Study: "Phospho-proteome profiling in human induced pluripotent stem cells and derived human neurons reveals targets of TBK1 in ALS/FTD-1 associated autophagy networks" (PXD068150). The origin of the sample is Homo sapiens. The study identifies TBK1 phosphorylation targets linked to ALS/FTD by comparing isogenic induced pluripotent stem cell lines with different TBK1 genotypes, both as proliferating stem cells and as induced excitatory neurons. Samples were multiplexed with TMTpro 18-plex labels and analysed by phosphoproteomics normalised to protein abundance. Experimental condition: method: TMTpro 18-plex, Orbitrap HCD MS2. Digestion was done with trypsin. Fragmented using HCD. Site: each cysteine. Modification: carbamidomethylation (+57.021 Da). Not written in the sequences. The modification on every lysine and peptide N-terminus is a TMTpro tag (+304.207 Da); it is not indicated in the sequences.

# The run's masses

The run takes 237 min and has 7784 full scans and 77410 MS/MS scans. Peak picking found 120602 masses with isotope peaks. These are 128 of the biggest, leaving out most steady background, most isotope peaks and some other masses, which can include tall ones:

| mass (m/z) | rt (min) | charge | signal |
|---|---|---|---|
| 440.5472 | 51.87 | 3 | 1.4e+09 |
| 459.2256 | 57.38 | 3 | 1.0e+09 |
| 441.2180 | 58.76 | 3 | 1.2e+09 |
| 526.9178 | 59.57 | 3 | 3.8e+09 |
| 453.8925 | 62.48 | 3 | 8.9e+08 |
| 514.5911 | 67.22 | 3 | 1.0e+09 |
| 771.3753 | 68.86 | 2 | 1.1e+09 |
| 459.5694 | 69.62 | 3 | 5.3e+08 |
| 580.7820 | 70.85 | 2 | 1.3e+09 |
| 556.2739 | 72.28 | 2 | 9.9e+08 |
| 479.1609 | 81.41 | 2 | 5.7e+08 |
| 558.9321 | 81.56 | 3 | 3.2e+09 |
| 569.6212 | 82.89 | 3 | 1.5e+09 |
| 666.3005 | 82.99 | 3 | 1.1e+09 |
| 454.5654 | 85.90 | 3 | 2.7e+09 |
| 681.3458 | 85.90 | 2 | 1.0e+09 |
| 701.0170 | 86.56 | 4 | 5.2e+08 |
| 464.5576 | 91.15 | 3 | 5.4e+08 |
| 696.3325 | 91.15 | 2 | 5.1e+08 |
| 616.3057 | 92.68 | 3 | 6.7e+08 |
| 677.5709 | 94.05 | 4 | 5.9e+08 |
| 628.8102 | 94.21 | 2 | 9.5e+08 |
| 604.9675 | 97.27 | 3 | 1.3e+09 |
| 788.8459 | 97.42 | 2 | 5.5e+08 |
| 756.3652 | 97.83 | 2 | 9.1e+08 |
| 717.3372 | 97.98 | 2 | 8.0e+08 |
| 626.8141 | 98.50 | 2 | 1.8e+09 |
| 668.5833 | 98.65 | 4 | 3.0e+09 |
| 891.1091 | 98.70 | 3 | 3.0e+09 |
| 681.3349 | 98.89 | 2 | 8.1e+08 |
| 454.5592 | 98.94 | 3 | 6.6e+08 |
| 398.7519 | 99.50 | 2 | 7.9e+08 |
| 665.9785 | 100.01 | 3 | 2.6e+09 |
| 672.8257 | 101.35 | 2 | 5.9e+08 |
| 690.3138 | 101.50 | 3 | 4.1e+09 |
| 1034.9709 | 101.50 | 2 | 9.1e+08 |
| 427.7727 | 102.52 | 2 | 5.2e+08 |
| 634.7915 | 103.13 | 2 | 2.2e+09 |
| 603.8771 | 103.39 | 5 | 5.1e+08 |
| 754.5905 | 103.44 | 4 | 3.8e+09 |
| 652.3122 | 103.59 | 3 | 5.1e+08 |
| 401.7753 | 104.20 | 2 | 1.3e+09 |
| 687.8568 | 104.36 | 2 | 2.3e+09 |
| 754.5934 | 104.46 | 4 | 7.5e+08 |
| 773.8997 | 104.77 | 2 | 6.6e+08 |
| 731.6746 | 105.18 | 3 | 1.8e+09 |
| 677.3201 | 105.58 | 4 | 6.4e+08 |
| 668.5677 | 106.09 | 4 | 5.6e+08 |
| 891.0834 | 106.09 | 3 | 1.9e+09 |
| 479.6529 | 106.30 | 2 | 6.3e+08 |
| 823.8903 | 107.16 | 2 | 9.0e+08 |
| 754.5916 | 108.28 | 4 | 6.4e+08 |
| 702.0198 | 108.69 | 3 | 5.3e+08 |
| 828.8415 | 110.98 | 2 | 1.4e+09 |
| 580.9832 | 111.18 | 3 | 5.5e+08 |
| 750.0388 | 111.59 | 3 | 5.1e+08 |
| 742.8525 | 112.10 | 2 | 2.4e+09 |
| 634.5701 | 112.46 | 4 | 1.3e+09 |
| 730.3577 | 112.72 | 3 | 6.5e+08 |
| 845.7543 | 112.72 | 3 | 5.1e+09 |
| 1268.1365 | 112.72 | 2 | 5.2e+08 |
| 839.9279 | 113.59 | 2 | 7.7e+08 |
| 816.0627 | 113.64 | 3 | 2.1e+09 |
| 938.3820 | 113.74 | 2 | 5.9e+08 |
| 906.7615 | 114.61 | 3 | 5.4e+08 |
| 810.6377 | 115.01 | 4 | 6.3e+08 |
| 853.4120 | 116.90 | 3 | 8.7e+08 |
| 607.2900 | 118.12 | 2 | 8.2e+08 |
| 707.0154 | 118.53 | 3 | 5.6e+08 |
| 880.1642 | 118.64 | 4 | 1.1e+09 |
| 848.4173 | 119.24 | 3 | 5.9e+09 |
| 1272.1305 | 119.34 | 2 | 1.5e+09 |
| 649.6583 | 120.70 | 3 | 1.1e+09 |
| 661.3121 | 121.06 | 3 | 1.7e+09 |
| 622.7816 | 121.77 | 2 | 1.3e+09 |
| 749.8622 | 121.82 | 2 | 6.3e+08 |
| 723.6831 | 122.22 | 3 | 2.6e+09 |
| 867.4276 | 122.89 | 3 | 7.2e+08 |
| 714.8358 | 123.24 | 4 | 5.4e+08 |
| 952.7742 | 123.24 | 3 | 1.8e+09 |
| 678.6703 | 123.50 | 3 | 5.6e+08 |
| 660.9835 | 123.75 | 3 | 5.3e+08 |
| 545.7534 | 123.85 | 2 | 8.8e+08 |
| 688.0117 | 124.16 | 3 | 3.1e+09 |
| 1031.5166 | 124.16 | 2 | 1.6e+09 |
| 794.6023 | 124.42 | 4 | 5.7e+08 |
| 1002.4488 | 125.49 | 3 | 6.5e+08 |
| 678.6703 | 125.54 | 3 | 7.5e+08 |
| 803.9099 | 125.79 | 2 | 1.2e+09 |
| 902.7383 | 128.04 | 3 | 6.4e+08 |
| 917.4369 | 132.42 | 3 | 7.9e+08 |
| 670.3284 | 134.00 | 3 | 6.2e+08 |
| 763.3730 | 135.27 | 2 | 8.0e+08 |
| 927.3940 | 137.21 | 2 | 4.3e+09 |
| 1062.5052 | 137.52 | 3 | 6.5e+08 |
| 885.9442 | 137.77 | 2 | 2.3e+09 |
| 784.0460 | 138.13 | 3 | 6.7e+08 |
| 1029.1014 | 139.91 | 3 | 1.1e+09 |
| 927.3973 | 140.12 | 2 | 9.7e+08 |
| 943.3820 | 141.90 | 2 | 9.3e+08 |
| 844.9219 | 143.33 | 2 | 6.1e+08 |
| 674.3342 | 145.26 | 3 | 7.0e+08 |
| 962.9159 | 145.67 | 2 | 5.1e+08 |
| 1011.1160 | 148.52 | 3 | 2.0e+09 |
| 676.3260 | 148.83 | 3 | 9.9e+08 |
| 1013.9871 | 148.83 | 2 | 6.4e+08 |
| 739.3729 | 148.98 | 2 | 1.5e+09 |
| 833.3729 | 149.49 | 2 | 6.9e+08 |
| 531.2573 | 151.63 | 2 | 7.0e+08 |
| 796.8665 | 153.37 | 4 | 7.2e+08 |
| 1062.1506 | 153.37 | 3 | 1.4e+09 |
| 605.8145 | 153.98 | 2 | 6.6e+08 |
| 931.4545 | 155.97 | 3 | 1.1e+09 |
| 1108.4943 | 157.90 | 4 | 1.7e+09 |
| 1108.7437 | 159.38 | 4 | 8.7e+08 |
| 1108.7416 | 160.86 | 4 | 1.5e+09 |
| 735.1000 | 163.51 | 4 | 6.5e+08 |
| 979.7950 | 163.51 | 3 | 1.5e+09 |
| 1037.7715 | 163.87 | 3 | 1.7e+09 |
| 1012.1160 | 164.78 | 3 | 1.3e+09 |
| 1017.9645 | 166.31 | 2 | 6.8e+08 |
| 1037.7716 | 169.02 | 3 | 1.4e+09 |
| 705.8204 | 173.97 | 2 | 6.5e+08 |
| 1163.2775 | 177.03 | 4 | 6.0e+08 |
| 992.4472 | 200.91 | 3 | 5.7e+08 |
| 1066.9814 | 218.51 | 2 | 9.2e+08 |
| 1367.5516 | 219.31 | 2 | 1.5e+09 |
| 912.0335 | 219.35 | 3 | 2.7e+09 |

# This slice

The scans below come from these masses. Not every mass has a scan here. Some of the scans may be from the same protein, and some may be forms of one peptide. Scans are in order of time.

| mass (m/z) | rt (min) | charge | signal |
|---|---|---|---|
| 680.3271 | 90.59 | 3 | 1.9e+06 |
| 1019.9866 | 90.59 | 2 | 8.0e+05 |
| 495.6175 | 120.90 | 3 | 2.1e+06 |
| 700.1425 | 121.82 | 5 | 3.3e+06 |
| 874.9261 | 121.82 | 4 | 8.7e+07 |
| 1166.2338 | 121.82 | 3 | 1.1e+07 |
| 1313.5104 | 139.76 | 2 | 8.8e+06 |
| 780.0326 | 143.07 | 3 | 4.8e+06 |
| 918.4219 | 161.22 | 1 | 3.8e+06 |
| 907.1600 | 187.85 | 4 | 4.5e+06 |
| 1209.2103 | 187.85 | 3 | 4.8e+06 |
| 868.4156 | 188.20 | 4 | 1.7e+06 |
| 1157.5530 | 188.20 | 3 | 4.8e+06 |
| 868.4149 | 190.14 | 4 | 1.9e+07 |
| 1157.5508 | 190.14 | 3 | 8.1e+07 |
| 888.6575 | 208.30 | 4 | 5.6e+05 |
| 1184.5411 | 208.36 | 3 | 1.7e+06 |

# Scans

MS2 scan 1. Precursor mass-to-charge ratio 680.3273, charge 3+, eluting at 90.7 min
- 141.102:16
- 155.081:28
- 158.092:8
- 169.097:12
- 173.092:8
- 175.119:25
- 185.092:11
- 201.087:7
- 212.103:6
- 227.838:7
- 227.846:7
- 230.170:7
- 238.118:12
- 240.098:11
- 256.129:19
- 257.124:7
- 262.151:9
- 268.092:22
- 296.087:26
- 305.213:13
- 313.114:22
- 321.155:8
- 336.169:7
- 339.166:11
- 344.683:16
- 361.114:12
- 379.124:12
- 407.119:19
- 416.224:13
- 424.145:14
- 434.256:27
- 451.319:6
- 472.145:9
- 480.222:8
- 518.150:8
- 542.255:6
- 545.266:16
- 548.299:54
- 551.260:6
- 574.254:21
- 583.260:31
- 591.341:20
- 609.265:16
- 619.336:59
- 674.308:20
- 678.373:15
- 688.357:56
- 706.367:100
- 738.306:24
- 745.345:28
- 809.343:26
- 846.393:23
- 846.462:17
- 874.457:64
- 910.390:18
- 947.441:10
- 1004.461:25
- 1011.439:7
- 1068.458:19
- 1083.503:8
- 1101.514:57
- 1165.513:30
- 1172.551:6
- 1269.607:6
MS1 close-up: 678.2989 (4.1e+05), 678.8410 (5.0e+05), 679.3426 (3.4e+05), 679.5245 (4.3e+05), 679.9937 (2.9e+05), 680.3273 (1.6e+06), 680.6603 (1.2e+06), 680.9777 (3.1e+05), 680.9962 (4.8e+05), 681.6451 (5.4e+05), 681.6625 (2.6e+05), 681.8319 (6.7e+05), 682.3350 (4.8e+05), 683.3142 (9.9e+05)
Assigned peaks: 175.119 y1 +R, 262.151 y2 +S, 480.222 y4 +AM(+15.99), 609.265 y5 +E, 738.306 y6 +E, 809.343 y7 +A, 910.390 y8 +T, 1011.439 y9 +T, 1068.458 y10 +G, 1165.513 y11 +P, 583.260 y11^2, 434.256 b1 +E, 548.299 b2 +N, 619.336 b3 +A, 706.367 b4 +S, 874.457 b6 +PA, 158.092 y1-NH3, 416.224 y4-CH4SO, 545.266 y5-CH4SO, 674.308 y6-CH4SO, 745.345 y7-CH4SO, 846.393 y8-CH4SO, 947.441 y9-CH4SO, 1004.461 y10-CH4SO, 1101.514 y11-CH4SO, 551.260 y11-CH4SO^2, 574.254 y11-H2O^2, 1172.551 y12-CH4SO, 1269.607 y13-CH4SO, 688.357 b4-H2O, 591.341 a3, 678.373 a4, 846.462 a6, 141.102 PA-CO internal, 155.081 PG internal, 169.097 PA internal, 173.092 TA internal, 185.092 SP internal, 201.087 AE internal, 238.118 ASP-H2O internal, 256.129 ASP internal, 305.213 intact tag
Best candidate: ENASPAPGTTAEEAM(+15.99)SR
Confidence in the match: 99%

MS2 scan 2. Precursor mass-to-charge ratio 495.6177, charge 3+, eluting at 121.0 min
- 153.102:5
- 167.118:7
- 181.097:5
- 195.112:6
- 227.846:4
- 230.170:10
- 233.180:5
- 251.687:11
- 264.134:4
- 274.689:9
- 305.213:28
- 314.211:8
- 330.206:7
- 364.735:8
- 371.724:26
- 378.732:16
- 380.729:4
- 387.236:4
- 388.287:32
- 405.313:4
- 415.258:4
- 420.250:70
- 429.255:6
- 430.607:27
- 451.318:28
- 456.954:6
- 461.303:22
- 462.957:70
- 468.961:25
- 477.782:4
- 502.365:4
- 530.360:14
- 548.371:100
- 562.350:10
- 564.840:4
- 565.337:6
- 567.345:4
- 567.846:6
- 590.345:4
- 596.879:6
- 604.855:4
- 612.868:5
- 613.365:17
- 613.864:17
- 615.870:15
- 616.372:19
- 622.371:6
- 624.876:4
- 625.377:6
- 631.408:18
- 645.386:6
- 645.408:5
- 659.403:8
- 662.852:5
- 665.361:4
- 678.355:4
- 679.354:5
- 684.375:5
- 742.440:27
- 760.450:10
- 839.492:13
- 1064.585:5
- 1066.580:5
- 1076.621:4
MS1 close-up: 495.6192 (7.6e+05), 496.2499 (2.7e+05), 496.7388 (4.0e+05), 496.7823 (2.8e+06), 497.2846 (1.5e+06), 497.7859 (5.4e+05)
Assigned peaks: 451.318 y1 +K, 548.371 y2 +P, 274.689 y2^2, 659.403 b4, 530.360 y2-H2O, 631.408 y3-H3PO4, 364.735 y4-H3PO4^2, 839.492 b6-H3PO4, 462.957 p-H3PO4^3, 305.213 intact tag
Best candidate: GSPLPT(+79.97)PK
Confidence in the match: 98%

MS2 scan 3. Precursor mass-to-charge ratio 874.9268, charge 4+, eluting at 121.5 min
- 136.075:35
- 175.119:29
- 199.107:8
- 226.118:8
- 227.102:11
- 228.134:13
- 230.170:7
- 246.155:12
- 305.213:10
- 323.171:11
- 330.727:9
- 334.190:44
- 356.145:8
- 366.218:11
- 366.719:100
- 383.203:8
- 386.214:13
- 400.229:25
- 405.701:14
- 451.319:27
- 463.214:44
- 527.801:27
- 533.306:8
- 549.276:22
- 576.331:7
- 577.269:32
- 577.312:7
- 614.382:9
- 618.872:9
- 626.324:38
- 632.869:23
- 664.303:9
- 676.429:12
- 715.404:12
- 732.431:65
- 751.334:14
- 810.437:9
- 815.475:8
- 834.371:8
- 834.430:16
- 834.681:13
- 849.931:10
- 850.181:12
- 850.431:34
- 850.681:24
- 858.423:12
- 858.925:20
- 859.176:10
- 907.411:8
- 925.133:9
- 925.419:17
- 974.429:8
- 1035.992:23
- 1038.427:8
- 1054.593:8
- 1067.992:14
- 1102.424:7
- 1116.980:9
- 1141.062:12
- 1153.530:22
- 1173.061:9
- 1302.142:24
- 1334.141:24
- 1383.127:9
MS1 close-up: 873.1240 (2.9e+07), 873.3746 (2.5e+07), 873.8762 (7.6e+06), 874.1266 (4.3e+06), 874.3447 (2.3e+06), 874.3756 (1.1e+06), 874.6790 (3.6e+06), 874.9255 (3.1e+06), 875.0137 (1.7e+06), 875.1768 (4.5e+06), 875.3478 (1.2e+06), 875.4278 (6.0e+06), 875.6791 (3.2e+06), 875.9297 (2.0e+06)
Assigned peaks: 175.119 y1 +R, 400.229 y3 +PQ, 626.324 y5 +PE, 1116.980 y19^2, 1383.127 y24^2, 732.431 b4, 366.719 b4^2, 1054.593 b7 +PPQ, 527.801 b7^2, 576.331 b8^2 +P, 632.869 b9^2 +L, 810.437 b12^2 +PEE, 383.203 y3-NH3, 1067.992 y19-H3PO4^2, 1173.061 y21-H3PO4^2, 1334.141 y24-H3PO4^2, 715.404 b4-NH3, 850.431 p-H3PO4^4, 858.925 p-CH4SO^4, 323.171 PPQ internal, 356.145 PEE internal, 533.306 PPQPL internal, 305.213 intact tag, 850.681 p-H3PO4^4 iso1, 859.176 p-CH4SO^4 iso1
Best candidate: RVGDPPQPLPEEPM(+15.99)EVQGAERAS(+79.97)PEPQR
Confidence in the match: 90%

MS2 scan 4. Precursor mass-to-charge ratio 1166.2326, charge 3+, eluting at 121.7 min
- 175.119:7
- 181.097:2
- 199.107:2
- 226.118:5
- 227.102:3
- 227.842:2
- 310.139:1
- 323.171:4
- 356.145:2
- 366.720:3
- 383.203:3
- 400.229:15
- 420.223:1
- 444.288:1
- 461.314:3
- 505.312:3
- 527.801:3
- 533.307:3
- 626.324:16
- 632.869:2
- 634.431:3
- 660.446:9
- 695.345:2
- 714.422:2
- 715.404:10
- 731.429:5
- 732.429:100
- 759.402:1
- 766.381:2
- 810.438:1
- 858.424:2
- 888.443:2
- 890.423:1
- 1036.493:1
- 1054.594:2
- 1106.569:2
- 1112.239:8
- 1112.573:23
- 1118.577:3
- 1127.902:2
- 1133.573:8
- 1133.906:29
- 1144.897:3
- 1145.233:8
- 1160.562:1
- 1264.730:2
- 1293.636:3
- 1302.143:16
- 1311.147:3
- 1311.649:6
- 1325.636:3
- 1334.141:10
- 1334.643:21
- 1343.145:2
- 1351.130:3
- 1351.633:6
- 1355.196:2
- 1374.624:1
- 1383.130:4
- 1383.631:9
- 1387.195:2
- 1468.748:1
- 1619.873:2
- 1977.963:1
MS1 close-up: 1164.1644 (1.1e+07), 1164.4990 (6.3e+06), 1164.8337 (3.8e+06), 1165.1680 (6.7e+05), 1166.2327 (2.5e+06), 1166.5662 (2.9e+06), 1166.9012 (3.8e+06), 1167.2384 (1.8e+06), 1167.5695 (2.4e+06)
The same neutral mass as scan 3, at another charge and at about the same time. Recurring here: scan 3's b7, b7^2, b9^2, b12^2, y1, y3, y5 and y24^2.
Assigned peaks: 175.119 y1 +R, 400.229 y3 +PQ, 626.324 y5 +PE, 1383.130 y24^2, 461.314 b1 +R, 732.429 b4 +VGD, 366.720 b4^2, 1054.594 b7 +PPQ, 527.801 b7^2, 1264.730 b9 +PL, 632.869 b9^2, 1619.873 b12 +PEE, 810.438 b12^2, 383.203 y3-NH3, 695.345 y6-H3PO4, 766.381 y7-H3PO4, 890.423 y16-H3PO4^2, 1334.141 y24-H3PO4^2, 1351.130 y24-CH4SO^2, 1374.624 y24-NH3^2, 714.422 b4-H2O, 715.404 b4-NH3, 1387.195 b23-H3PO4^2, 1133.573 p-H3PO4^3, 1144.897 p-CH4SO^3, 1160.562 p-NH3^3, 199.107 PE-CO internal, 226.118 PQ internal, 227.102 PE internal, 310.139 DPP internal, 323.171 PPQ internal, 356.145 PEE internal, 420.223 PPQP internal, 533.307 PPQPL internal, 1133.906 p-H3PO4^3 iso1, 1145.233 p-CH4SO^3 iso1, 1334.643 y24-H3PO4^2 iso1, 1351.633 y24-CH4SO^2 iso1, 1383.631 y24^2 iso1
Best candidate: RVGDPPQPLPEEPM(+15.99)EVQGAERAS(+79.97)PEPQR
Confidence in the match: 90%

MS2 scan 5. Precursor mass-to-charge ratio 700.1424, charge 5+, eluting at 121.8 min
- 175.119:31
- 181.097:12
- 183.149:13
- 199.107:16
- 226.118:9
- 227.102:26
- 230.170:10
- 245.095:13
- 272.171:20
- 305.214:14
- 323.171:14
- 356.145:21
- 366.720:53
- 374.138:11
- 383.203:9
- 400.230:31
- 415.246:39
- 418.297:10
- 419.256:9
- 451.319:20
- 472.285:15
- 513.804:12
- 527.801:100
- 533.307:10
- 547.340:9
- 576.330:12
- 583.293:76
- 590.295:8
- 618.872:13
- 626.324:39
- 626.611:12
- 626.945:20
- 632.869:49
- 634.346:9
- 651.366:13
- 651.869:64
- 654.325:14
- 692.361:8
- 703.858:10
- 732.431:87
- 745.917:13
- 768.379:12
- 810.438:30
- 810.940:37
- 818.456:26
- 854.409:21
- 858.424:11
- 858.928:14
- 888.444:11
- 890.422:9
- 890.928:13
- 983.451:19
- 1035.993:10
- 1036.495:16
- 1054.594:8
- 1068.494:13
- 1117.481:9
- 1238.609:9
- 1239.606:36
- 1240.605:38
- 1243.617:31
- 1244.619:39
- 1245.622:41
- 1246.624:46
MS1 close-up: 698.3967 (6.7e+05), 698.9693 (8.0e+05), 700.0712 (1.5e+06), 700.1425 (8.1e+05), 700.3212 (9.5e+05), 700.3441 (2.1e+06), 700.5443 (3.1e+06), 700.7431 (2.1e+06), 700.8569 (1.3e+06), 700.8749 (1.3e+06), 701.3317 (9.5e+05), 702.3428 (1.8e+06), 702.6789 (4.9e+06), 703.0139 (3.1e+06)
Same neutral mass as scan 4, at another charge and at about the same time. Recurring here: that scan's b4^2, b7, b7^2, b9^2, b12^2, y1, y3 and y5.
Assigned peaks: 175.119 y1 +R, 400.230 y3 +PQ, 626.324 y5 +PE, 626.611 y16^3, 732.431 b4, 366.720 b4^2, 415.246 b5^2 +P, 1054.594 b7 +PQ, 527.801 b7^2, 576.330 b8^2 +P, 632.869 b9^2 +L, 745.917 b11^2 +PE, 810.438 b12^2 +E, 383.203 y3-NH3, 590.295 y11-H3PO4^2, 654.325 y12-H3PO4^2, 703.858 y13-H3PO4^2, 768.379 y14-H3PO4^2, 890.422 y16-H3PO4^2, 323.171 PPQ internal, 356.145 PEE internal, 374.138 EPM(+15.99) internal, 533.307 PPQPL internal, 305.214 intact tag, 626.945 y16^3 iso1, 810.940 b12^2 iso1, 890.928 y16-H3PO4^2 iso1
Best candidate: RVGDPPQPLPEEPM(+15.99)EVQGAERAS(+79.97)PEPQR
Confidence in the match: 98%

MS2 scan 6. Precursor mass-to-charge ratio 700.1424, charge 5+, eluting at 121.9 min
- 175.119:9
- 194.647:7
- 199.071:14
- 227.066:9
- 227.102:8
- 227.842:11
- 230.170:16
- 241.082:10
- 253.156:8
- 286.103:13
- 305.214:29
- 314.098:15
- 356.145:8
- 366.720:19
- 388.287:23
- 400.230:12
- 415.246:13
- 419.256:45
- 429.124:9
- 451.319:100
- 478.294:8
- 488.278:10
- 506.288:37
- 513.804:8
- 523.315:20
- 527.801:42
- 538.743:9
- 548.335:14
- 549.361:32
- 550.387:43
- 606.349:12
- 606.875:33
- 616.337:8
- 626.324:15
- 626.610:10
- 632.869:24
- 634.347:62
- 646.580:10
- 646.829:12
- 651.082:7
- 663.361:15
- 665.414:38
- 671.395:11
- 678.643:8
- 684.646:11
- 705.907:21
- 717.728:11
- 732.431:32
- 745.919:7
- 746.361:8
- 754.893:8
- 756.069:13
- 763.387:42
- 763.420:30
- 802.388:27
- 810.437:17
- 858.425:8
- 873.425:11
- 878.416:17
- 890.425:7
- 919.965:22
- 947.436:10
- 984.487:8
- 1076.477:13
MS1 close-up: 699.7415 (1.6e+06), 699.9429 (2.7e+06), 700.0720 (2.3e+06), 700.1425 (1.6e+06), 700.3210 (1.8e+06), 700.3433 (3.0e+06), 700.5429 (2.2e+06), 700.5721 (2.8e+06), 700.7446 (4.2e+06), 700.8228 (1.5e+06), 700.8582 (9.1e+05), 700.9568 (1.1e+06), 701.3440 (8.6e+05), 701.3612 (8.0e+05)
The same precursor as scan 5 and at about the same time. Shared peaks include that scan's b7^2, b9^2, b11^2, b12^2, y1, y3, y5 and y16^3.
Assigned peaks: 175.119 y1 +R, 400.230 y3 +PQ, 626.324 y5 +PE, 626.610 y16^3, 732.431 b4, 366.720 b4^2, 415.246 b5^2 +P, 527.801 b7^2 +PQ, 632.869 b9^2 +PL, 745.919 b11^2 +PE, 810.437 b12^2 +E, 890.425 y16-H3PO4^2, 305.214 intact tag
Best candidate: RVGDPPQPLPEEPM(+15.99)EVQGAERAS(+79.97)PEPQR
Confidence in the match: 90%

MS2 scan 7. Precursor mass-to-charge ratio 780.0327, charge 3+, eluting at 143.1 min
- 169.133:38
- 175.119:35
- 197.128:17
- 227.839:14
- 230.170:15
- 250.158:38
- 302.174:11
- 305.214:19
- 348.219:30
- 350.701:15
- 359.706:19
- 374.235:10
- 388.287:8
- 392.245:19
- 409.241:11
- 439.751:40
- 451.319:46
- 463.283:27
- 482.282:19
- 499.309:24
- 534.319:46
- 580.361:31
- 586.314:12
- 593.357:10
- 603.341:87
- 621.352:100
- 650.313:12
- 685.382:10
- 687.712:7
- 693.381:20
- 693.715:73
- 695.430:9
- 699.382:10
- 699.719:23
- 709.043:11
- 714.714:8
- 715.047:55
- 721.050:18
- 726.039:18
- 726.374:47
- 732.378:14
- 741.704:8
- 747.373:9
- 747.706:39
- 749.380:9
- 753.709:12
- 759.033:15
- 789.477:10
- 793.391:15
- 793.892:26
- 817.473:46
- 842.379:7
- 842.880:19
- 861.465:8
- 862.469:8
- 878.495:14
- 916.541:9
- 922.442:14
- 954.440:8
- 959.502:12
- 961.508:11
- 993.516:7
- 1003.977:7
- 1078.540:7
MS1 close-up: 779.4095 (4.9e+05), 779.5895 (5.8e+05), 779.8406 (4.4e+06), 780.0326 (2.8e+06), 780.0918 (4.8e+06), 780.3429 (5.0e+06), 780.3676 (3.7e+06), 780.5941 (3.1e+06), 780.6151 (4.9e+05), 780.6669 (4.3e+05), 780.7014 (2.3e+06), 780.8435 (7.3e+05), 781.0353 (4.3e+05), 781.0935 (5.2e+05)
Assigned peaks: 175.119 y1 +R, 499.309 y4 +PAR, 250.158 y4^2, 695.430 y6 +PV, 348.219 y6^2, 482.282 y4-NH3, 878.495 y9-H3PO4, 439.751 y9-H3PO4^2, 993.516 y10-H3PO4, 650.313 b3-H3PO4, 749.380 b4-H3PO4, 862.469 b5-H3PO4, 747.373 p-H3PO4^3, 305.214 intact tag
Best candidate: S(+79.97)M(+15.99)EVLSVTDGGS(+79.97)PVPARR
Confidence in the match: 85%
Lower-ranked matches: something unlisted, 15%

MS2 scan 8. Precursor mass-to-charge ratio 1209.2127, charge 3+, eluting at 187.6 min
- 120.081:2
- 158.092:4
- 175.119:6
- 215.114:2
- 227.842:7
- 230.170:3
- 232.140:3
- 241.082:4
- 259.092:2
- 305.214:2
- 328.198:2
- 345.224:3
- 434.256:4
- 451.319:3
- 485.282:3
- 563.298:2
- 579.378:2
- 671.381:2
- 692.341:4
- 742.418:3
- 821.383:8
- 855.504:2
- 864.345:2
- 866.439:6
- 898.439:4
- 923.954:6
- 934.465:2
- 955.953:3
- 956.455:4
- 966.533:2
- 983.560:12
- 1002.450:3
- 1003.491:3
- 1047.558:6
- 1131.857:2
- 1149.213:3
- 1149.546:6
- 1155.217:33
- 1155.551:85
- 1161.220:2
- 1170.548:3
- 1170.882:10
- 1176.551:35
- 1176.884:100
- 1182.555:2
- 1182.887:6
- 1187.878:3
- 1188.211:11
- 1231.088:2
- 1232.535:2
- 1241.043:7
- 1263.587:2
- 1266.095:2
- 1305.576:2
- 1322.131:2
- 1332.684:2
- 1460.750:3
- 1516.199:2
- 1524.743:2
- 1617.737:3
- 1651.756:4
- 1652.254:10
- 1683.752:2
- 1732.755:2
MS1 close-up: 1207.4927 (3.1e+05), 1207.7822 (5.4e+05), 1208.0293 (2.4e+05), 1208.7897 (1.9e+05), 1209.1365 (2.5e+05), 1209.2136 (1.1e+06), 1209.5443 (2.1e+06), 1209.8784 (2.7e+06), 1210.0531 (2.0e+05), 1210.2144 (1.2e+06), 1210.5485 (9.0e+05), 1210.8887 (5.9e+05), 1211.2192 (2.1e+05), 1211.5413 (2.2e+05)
Assigned peaks: 175.119 y1 +R, 232.140 y2 +G, 345.224 y3 +L, 1047.558 y10, 1524.743 y14, 898.439 y16^2 +RD, 955.953 y17^2 +D, 434.256 b1 +E, 563.298 b2 +E, 692.341 b3 +E, 821.383 b4 +E, 934.465 b5 +I, 158.092 y1-NH3, 215.114 y2-NH3, 328.198 y3-NH3, 485.282 y5-CH4SO, 671.381 y7-CH4SO, 742.418 y8-CH4SO, 855.504 y9-CH4SO, 983.560 y10-CH4SO, 1332.684 y13-CH4SO, 1460.750 y14-CH4SO, 866.439 y16-CH4SO^2, 923.954 y17-CH4SO^2, 1003.491 b6-H3PO4, 1617.737 b11-H3PO4, 1732.755 b12-H3PO4, 1002.450 b14-H3PO4^2, 1241.043 b18-H3PO4^2, 1176.551 p-H3PO4^3, 1187.878 p-CH4SO^3, 120.081 imm(F), 305.214 intact tag, 956.455 y17^2 iso1, 1176.884 p-H3PO4^3 iso1, 1188.211 p-CH4SO^3 iso1
Best candidate: EEEEIS(+79.97)ELQEDDRDQFSDQLASVGM(+15.99)LGR
Confidence in the match: 99%

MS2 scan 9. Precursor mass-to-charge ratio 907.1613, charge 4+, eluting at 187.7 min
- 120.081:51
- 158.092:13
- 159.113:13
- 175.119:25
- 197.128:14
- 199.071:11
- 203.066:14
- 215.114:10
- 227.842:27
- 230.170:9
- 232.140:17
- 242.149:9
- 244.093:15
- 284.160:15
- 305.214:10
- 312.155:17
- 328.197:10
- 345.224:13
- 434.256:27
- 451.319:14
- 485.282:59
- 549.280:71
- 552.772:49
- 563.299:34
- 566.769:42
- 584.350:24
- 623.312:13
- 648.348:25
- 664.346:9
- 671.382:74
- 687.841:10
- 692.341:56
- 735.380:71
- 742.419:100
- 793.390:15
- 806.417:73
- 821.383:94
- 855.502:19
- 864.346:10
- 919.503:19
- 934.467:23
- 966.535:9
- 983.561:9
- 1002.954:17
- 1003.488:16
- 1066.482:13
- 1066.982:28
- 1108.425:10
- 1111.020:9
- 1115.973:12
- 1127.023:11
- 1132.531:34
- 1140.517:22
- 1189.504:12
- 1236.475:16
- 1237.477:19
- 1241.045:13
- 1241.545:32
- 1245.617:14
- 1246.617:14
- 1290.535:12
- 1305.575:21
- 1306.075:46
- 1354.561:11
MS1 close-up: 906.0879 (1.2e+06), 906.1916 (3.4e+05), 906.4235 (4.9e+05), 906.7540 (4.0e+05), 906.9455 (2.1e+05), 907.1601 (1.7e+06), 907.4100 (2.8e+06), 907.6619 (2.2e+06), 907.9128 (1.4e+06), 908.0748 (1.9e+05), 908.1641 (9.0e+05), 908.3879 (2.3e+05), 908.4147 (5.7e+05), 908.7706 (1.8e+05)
Same neutral mass as scan 8, in a different charge state and at about the same time. The peaks in common include that scan's b1, b2, b3, b4, b5, y1, y2 and y3.
Assigned peaks: 175.119 y1 +R, 232.140 y2 +G, 345.224 y3 +L, 549.280 y5 +GM(+15.99), 648.348 y6 +V, 735.380 y7 +S, 806.417 y8 +A, 919.503 y9 +L, 434.256 b1 +E, 563.299 b2 +E, 692.341 b3 +E, 821.383 b4 +E, 934.467 b5 +I, 158.092 y1-NH3, 215.114 y2-NH3, 328.197 y3-NH3, 485.282 y5-CH4SO, 584.350 y6-CH4SO, 671.382 y7-CH4SO, 742.419 y8-CH4SO, 855.502 y9-CH4SO, 983.561 y10-CH4SO, 1003.488 b6-H3PO4, 1132.531 b7-H3PO4, 1245.617 b8-H3PO4, 1066.482 b15-H3PO4^2, 1241.045 b18-H3PO4^2, 664.346 a3, 793.390 a4, 203.066 SD internal, 242.149 LQ internal, 244.093 DQ internal, 120.081 imm(F), 305.214 intact tag, 1066.982 b15-H3PO4^2 iso1, 1241.545 b18-H3PO4^2 iso1, 1246.617 b8-H3PO4 iso1
Best candidate: EEEEIS(+79.97)ELQEDDRDQFSDQLASVGM(+15.99)LGR
Confidence in the match: 99%

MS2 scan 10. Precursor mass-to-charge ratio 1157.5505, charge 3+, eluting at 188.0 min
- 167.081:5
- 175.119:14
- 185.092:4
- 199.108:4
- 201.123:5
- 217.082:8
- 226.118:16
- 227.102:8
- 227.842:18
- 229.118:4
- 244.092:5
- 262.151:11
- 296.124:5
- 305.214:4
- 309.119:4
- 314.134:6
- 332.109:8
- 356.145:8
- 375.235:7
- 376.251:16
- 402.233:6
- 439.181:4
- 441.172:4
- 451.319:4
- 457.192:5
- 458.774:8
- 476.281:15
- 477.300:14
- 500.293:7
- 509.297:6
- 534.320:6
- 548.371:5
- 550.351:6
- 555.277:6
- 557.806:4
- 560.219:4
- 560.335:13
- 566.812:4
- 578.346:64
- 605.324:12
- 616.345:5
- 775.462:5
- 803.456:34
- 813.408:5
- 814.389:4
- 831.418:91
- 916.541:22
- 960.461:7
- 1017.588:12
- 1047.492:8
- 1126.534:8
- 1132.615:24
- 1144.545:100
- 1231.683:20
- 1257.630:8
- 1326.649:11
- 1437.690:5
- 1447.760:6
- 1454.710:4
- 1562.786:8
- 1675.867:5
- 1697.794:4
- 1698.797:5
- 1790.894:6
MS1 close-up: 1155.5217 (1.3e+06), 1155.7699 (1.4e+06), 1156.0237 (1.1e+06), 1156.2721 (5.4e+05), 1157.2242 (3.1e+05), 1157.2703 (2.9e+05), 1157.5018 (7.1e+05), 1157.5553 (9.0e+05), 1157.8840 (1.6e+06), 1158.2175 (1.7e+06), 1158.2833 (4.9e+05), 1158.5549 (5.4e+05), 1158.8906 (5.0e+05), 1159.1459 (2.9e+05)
Assigned peaks: 175.119 y1 +R, 262.151 y2 +S, 375.235 y3 +L, 476.281 y4 +T, 605.324 y5 +E, 831.418 y7 +PE, 960.461 y8 +E, 1047.492 y9 +S, 1144.545 y10 +P, 1257.630 y11 +L, 376.251 b1 +A, 477.300 b2 +T, 578.346 b3 +T, 803.456 b5 +PQ, 916.541 b6 +L, 1017.588 b7 +T, 1132.615 b8 +D, 1231.683 b9 +V, 1447.760 b11 +SE, 1562.786 b12 +D, 1675.867 b13 +L, 1790.894 b14 +D, 813.408 y7-H2O, 814.389 y7-NH3, 1126.534 y10-H2O, 1326.649 y12-H3PO4, 1454.710 y13-H3PO4, 1697.794 y15-H3PO4, 560.335 b3-H2O, 550.351 a3, 775.462 a5, 167.081 PS-H2O internal, 185.092 PS internal, 199.108 TP internal, 201.123 LS internal, 217.082 TD internal, 226.118 PQ internal, 227.102 EP internal, 229.118 DL internal, 244.092 DQ internal, 296.124 PSE-H2O internal, 314.134 PSE internal, 332.109 SED internal, 356.145 EPE internal, 457.192 PEET internal, 555.277 PQLTD internal, 305.214 intact tag, 1698.797 y15-H3PO4 iso1
Best candidate: ATTPQLTDVSEDLDQQS(+79.97)LPSEPEETLSR
Confidence in the match: 99%

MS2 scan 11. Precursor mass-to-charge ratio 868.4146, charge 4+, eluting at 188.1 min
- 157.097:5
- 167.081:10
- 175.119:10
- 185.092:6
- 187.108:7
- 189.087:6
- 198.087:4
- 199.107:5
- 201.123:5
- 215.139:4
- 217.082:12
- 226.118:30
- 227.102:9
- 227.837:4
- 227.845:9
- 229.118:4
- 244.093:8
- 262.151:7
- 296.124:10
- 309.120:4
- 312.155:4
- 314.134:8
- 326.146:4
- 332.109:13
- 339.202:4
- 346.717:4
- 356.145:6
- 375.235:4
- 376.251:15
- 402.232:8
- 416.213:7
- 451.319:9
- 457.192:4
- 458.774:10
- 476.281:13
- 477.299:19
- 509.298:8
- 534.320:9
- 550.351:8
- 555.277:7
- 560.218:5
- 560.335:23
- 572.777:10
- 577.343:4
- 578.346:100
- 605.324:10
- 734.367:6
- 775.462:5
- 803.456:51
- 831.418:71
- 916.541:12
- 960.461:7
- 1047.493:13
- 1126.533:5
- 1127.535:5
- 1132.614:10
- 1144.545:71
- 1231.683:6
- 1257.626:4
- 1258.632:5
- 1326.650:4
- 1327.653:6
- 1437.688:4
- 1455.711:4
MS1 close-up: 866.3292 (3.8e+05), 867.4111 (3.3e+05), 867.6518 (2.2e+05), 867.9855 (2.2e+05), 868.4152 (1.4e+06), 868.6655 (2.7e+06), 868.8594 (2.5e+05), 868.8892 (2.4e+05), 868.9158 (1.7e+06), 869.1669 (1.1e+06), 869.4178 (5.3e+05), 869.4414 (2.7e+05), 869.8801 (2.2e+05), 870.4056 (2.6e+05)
The same neutral mass as scan 10, at another charge and at about the same time. The peaks in common include that scan's y3, y4, y5, y7, y8, y9, y10 and y11.
Assigned peaks: 175.119 y1 +R, 262.151 y2 +S, 375.235 y3 +L, 476.281 y4 +T, 605.324 y5 +E, 734.367 y6 +E, 831.418 y7 +P, 416.213 y7^2, 960.461 y8 +E, 1047.493 y9 +S, 1144.545 y10 +P, 572.777 y10^2, 1257.626 y11 +L, 376.251 b1 +A, 477.299 b2 +T, 578.346 b3 +T, 803.456 b5 +PQ, 916.541 b6 +L, 1132.614 b8 +TD, 1231.683 b9 +V, 1126.533 y10-H2O, 1326.650 y12-H3PO4, 560.335 b3-H2O, 550.351 a3, 775.462 a5, 157.097 PS-CO internal, 167.081 PS-H2O internal, 185.092 PS internal, 187.108 VS internal, 189.087 TD-CO internal, 199.107 TP internal, 201.123 LS internal, 215.139 LT internal, 217.082 TD internal, 226.118 PQ internal, 227.102 EP internal, 229.118 DL internal, 244.093 DQ internal, 296.124 PSE-H2O internal, 314.134 PSE internal, 332.109 SED internal, 339.202 PQL internal, 356.145 EPE internal, 457.192 PEET internal, 555.277 PQLTD internal, 1127.535 y10-H2O iso1, 1258.632 y11 iso1, 1327.653 y12-H3PO4 iso1
Best candidate: ATTPQLTDVSEDLDQQS(+79.97)LPSEPEETLSR
Confidence in the match: 70%
Lower-ranked matches: ATTPQLTDVS(+79.97)EDLDQQSLPSEPEETLSR, 25%
Same sequence; the site is what is uncertain.

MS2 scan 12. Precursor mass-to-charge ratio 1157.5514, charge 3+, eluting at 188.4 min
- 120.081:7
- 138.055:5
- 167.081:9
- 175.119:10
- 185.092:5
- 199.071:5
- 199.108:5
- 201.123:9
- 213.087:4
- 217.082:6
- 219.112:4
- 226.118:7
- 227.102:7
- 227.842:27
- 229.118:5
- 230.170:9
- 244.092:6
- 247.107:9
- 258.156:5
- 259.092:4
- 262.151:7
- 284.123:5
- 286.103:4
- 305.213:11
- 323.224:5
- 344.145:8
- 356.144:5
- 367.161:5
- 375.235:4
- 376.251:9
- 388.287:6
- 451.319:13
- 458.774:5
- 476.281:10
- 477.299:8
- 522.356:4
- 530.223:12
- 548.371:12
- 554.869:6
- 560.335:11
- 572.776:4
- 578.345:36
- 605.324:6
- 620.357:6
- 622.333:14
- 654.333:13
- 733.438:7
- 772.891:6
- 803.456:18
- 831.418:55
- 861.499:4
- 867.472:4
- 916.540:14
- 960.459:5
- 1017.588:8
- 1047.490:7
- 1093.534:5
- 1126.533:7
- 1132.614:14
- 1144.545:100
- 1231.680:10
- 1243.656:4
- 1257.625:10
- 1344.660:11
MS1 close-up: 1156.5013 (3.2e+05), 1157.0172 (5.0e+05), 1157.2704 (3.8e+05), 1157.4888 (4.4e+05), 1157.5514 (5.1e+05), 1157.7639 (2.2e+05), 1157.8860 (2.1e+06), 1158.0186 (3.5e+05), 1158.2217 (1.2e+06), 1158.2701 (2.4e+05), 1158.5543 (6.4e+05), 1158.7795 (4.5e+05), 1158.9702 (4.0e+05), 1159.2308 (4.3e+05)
The same precursor as scan 10 and at about the same time. A modification may sit on another residue here, which would move the fragments between the two sites. Recurring here: that scan's y3, y4, y5, y7, y8, y9, y10 and y11.
Assigned peaks: 175.119 y1 +R, 262.151 y2 +S, 375.235 y3 +L, 476.281 y4 +T, 605.324 y5 +E, 831.418 y7 +PE, 960.459 y8 +E, 1047.490 y9 +S, 1144.545 y10 +P, 572.776 y10^2, 1257.625 y11 +L, 1344.660 y12 +S, 376.251 b1 +A, 477.299 b2 +T, 578.345 b3 +T, 803.456 b5 +PQ, 916.540 b6 +L, 1017.588 b7 +T, 1132.614 b8 +D, 1231.680 b9 +V, 1126.533 y10-H2O, 560.335 b3-H2O, 167.081 PS-H2O internal, 185.092 PS internal, 199.071 TD-H2O internal, 199.108 TP internal, 201.123 SL internal, 217.082 TD internal, 226.118 PQ internal, 227.102 EP internal, 229.118 DL internal, 244.092 DQ internal, 259.092 EE internal, 344.145 DLD internal, 356.144 EPE internal, 305.213 intact tag
Best candidate: ATTPQLTDVS(+79.97)EDLDQQSLPSEPEETLSR
Confidence in the match: 98%

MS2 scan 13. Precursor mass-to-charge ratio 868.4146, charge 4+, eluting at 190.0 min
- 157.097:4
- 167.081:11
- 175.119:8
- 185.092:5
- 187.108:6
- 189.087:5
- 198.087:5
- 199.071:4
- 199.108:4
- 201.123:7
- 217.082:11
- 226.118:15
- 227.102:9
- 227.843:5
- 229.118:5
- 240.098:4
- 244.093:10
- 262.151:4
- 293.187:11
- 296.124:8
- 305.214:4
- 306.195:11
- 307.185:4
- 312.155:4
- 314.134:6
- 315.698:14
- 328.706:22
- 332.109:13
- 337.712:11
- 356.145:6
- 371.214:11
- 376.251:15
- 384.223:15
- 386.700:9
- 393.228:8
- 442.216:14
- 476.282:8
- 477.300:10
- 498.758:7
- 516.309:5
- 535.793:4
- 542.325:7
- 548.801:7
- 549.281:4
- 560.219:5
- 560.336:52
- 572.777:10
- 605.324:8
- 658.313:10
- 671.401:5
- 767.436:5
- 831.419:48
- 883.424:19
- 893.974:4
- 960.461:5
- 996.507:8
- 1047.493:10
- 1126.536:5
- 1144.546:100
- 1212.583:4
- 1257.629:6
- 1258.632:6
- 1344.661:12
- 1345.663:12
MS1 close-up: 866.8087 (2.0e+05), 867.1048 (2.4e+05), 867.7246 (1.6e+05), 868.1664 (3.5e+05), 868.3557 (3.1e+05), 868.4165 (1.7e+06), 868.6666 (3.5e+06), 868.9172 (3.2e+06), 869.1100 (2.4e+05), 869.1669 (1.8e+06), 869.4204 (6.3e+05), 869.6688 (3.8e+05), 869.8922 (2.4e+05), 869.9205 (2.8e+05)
The same neutral mass as scan 10, in a different charge state, but 2 min later. A modification may sit on another residue here, which would move the fragments between the two sites. Recurring here: scan 10's y2, y4, y5, y7, y8, y9, y10 and y11.
Assigned peaks: 175.119 y1 +R, 262.151 y2 +S, 476.282 y4 +TL, 605.324 y5 +E, 831.419 y7 +PE, 960.461 y8 +E, 1047.493 y9 +S, 1144.546 y10 +P, 572.777 y10^2, 1257.629 y11 +L, 1344.661 y12 +S, 376.251 b1 +A, 477.300 b2 +T, 658.313 b3 +T(+79.97), 883.424 b5 +PQ, 996.507 b6 +L, 1212.583 b8 +TD, 1126.536 y10-H2O, 560.336 b3-H3PO4, 157.097 PS-CO internal, 167.081 PS-H2O internal, 185.092 PS internal, 187.108 VS internal, 189.087 TD-CO internal, 199.071 TD-H2O internal, 199.108 EP-CO internal, 201.123 SL internal, 217.082 TD internal, 226.118 PQ internal, 227.102 EP internal, 229.118 DL internal, 244.093 DQ internal, 296.124 PSE-H2O internal, 314.134 PSE internal, 332.109 SED internal, 356.145 EPE internal, 305.214 intact tag, 1258.632 y11 iso1, 1345.663 y12 iso1
Best candidate: ATT(+79.97)PQLTDVSEDLDQQSLPSEPEETLSR
Confidence in the match: 98%

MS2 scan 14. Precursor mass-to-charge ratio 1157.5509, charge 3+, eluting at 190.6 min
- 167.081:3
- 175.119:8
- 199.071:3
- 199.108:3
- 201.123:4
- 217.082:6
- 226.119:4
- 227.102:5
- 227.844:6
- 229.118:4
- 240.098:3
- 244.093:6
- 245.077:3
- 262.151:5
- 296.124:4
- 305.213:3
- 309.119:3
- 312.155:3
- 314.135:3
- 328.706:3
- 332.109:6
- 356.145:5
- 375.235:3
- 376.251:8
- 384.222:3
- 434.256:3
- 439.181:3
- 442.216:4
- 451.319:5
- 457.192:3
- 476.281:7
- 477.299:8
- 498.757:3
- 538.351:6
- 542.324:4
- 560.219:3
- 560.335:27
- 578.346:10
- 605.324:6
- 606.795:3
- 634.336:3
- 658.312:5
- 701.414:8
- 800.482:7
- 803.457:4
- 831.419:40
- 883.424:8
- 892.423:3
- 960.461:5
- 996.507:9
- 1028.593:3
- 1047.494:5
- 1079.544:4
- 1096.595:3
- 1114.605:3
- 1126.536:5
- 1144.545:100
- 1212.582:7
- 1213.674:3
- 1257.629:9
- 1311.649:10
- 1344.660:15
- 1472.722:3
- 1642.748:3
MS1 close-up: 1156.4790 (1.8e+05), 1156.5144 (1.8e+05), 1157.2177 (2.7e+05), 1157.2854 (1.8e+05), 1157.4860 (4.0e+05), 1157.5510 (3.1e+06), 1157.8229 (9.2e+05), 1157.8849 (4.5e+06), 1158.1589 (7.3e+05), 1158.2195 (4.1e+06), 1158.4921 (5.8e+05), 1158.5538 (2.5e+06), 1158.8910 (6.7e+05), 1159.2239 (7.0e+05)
The same precursor as scan 10, but 3 min later. A modification may sit on another residue here, which would move the fragments between the two sites. The peaks in common include that scan's y3, y4, y5, y7, y8, y9, y10 and y11.
Assigned peaks: 175.119 y1 +R, 262.151 y2 +S, 375.235 y3 +L, 476.281 y4 +T, 605.324 y5 +E, 831.419 y7 +PE, 960.461 y8 +E, 1047.494 y9 +S, 1144.545 y10 +P, 1257.629 y11 +L, 1344.660 y12 +S, 1472.722 y13 +Q, 376.251 b1 +A, 477.299 b2 +T, 658.312 b3 +T(+79.97), 883.424 b5 +PQ, 996.507 b6 +L, 1212.582 b8 +TD, 1311.649 b9 +V, 1642.748 b12 +SED, 1126.536 y10-H2O, 560.335 b3-H3PO4, 1079.544 b7-H2O, 1114.605 b8-H3PO4, 1213.674 b9-H3PO4, 199.071 TD-H2O internal, 199.108 EP-CO internal, 201.123 SL internal, 217.082 TD internal, 226.119 PQ internal, 227.102 EP internal, 229.118 DL internal, 244.093 DQ internal, 245.077 ED internal, 296.124 PSE-H2O internal, 314.135 PSE internal, 332.109 SED internal, 356.145 EPE internal, 457.192 PEET internal, 305.213 intact tag
Best candidate: ATT(+79.97)PQLTDVSEDLDQQSLPSEPEETLSR
Confidence in the match: 98%

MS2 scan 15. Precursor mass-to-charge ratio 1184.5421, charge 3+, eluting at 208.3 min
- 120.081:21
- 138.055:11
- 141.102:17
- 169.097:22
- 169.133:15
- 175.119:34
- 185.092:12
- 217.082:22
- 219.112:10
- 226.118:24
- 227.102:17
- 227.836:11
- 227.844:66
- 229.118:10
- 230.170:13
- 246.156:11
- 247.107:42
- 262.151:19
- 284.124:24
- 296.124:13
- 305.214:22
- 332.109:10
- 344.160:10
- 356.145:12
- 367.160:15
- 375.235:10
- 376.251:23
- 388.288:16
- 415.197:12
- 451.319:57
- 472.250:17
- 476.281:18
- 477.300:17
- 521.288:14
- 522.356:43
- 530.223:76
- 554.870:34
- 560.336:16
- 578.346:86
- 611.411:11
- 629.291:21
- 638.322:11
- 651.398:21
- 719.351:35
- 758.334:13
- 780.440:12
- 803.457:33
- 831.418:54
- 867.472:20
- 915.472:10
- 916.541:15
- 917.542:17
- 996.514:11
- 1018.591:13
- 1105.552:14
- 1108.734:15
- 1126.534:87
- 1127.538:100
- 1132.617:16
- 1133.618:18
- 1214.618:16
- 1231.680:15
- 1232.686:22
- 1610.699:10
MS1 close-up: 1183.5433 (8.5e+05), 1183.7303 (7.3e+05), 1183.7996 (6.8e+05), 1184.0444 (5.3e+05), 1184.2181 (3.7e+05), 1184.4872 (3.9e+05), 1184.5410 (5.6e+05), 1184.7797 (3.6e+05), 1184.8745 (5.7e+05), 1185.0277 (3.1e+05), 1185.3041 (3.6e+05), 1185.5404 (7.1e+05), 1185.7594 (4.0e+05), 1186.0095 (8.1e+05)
Assigned peaks: 175.119 y1 +R, 262.151 y2 +S, 375.235 y3 +L, 476.281 y4 +T, 831.418 y7 +PEE, 376.251 b1 +A, 477.300 b2 +T, 578.346 b3 +T, 803.457 b5 +PQ, 916.541 b6 +L, 1132.617 b8 +TD, 1231.680 b9 +V, 1126.534 y10-H3PO4, 560.336 b3-H2O, 332.109 SED internal, 356.145 EPE internal, 305.214 intact tag, 917.542 b6 iso1, 1127.538 y10-H3PO4 iso1, 1133.618 b8 iso1, 1232.686 b9 iso1
Best candidate: ATTPQLTDVSEDLDQQS(+79.97)LPS(+79.97)EPEETLSR picked at isotope +1
Confidence in the match: 50%
Lower-ranked matches: ATTPQLTDVS(+79.97)EDLDQQSLPS(+79.97)EPEETLSR picked at isotope +1, 35%; something unlisted, 15%
Same sequence; the site is what is uncertain.

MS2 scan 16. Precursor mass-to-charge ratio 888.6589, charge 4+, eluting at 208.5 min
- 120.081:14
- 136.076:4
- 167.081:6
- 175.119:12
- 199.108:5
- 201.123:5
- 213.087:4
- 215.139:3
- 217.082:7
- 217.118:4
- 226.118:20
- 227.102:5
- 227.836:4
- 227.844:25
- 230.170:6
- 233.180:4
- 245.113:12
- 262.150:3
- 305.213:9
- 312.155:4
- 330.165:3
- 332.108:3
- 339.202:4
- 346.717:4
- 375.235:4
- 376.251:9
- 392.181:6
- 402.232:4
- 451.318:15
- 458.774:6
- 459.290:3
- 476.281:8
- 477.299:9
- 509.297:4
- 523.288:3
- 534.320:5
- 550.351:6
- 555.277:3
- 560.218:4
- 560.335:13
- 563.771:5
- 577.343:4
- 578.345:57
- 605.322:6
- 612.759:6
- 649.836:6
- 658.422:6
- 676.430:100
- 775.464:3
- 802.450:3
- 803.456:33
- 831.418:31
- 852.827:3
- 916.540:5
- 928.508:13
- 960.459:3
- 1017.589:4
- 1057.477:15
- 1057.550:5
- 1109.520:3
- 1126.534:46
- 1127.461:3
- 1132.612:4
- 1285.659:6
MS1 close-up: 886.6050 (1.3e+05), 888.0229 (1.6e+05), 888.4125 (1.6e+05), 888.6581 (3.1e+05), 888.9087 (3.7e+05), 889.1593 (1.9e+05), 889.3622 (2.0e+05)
Assigned peaks: 175.119 y1 +R, 262.150 y2 +S, 375.235 y3 +L, 476.281 y4 +T, 605.322 y5 +E, 831.418 y7 +PE, 960.459 y8 +E, 1127.461 y9 +S(+79.97), 612.759 y10^2 +P, 376.251 b1 +A, 477.299 b2 +T, 578.345 b3 +T, 803.456 b5 +PQ, 916.540 b6 +L, 1017.589 b7 +T, 1132.612 b8 +D, 1126.534 y10-H3PO4, 563.771 y10-H3PO4^2, 459.290 b2-H2O, 560.335 b3-H2O, 550.351 a3, 775.464 a5, 199.108 TP internal, 201.123 LS internal, 215.139 LT internal, 217.082 TD internal, 226.118 PQ internal, 227.102 EP internal, 312.155 LTD-H2O internal, 330.165 LTD internal, 332.108 SED internal, 339.202 PQL internal, 555.277 PQLTD internal, 305.213 intact tag
Best candidate: ATTPQLTDVSEDLDQQS(+79.97)LPS(+79.97)EPEETLSR picked at isotope +1
Confidence in the match: 55%
Lower-ranked matches: ATTPQLTDVS(+79.97)EDLDQQSLPS(+79.97)EPEETLSR picked at isotope +1, 45%
Same sequence; the site is what is uncertain.

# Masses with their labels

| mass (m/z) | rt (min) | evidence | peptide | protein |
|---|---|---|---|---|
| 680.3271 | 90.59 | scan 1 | ENASPAPGTTAEEAM(+15.99)SR | BAG6 |
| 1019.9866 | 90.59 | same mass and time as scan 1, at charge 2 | ENASPAPGTTAEEAM(+15.99)SR | BAG6 |
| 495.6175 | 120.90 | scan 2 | GSPLPT(+79.97)PK | BRSK2 |
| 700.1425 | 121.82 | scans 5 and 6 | RVGDPPQPLPEEPM(+15.99)EVQGAERAS(+79.97)PEPQR | BAG6 |
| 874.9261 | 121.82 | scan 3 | RVGDPPQPLPEEPM(+15.99)EVQGAERAS(+79.97)PEPQR | BAG6 |
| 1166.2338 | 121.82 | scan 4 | RVGDPPQPLPEEPM(+15.99)EVQGAERAS(+79.97)PEPQR | BAG6 |
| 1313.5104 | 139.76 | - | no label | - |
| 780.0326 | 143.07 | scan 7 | S(+79.97)M(+15.99)EVLSVTDGGS(+79.97)PVPARR | BRSK2 |
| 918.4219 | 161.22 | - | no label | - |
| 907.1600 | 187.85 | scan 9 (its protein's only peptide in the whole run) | EEEEIS(+79.97)ELQEDDRDQFSDQLASVGM(+15.99)LGR | XPO4 (rests on one peptide) |
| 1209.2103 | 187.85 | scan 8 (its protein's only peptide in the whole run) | EEEEIS(+79.97)ELQEDDRDQFSDQLASVGM(+15.99)LGR | XPO4 (rests on one peptide) |
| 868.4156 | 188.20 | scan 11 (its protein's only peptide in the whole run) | ATTPQLTDVSEDLDQQS(+79.97)LPSEPEETLSR (site uncertain) | RETREG2 (rests on one peptide) |
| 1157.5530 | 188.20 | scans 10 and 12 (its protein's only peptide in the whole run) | ATTPQLTDVSEDLDQQS(+79.97)LPSEPEETLSR | RETREG2 (rests on one peptide) |
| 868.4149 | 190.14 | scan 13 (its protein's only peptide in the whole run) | ATT(+79.97)PQLTDVSEDLDQQSLPSEPEETLSR | RETREG2 (rests on one peptide) |
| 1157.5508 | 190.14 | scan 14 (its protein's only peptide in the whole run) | ATT(+79.97)PQLTDVSEDLDQQSLPSEPEETLSR | RETREG2 (rests on one peptide) |
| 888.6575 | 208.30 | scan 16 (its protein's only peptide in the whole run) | ATTPQLTDVSEDLDQQS(+79.97)LPS(+79.97)EPEETLSR picked at isotope +1 (site uncertain) | RETREG2 (rests on one peptide) |
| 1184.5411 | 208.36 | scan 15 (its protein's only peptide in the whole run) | ATTPQLTDVSEDLDQQS(+79.97)LPS(+79.97)EPEETLSR picked at isotope +1 (site uncertain) | RETREG2 (rests on one peptide) |

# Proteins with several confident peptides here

- Scans 1, 3, 4, 5 and 6: 2 peptides of Large proline-rich protein BAG6 (BAG6, P46379). These scans cover residues 942-986 of its 1132 residues.
- Scans 2 and 7: 2 peptides of Serine/threonine-protein kinase BRSK2 (BRSK2, Q8IWQ3). These scans cover residues 382-399 and 438-445 of its 736 residues.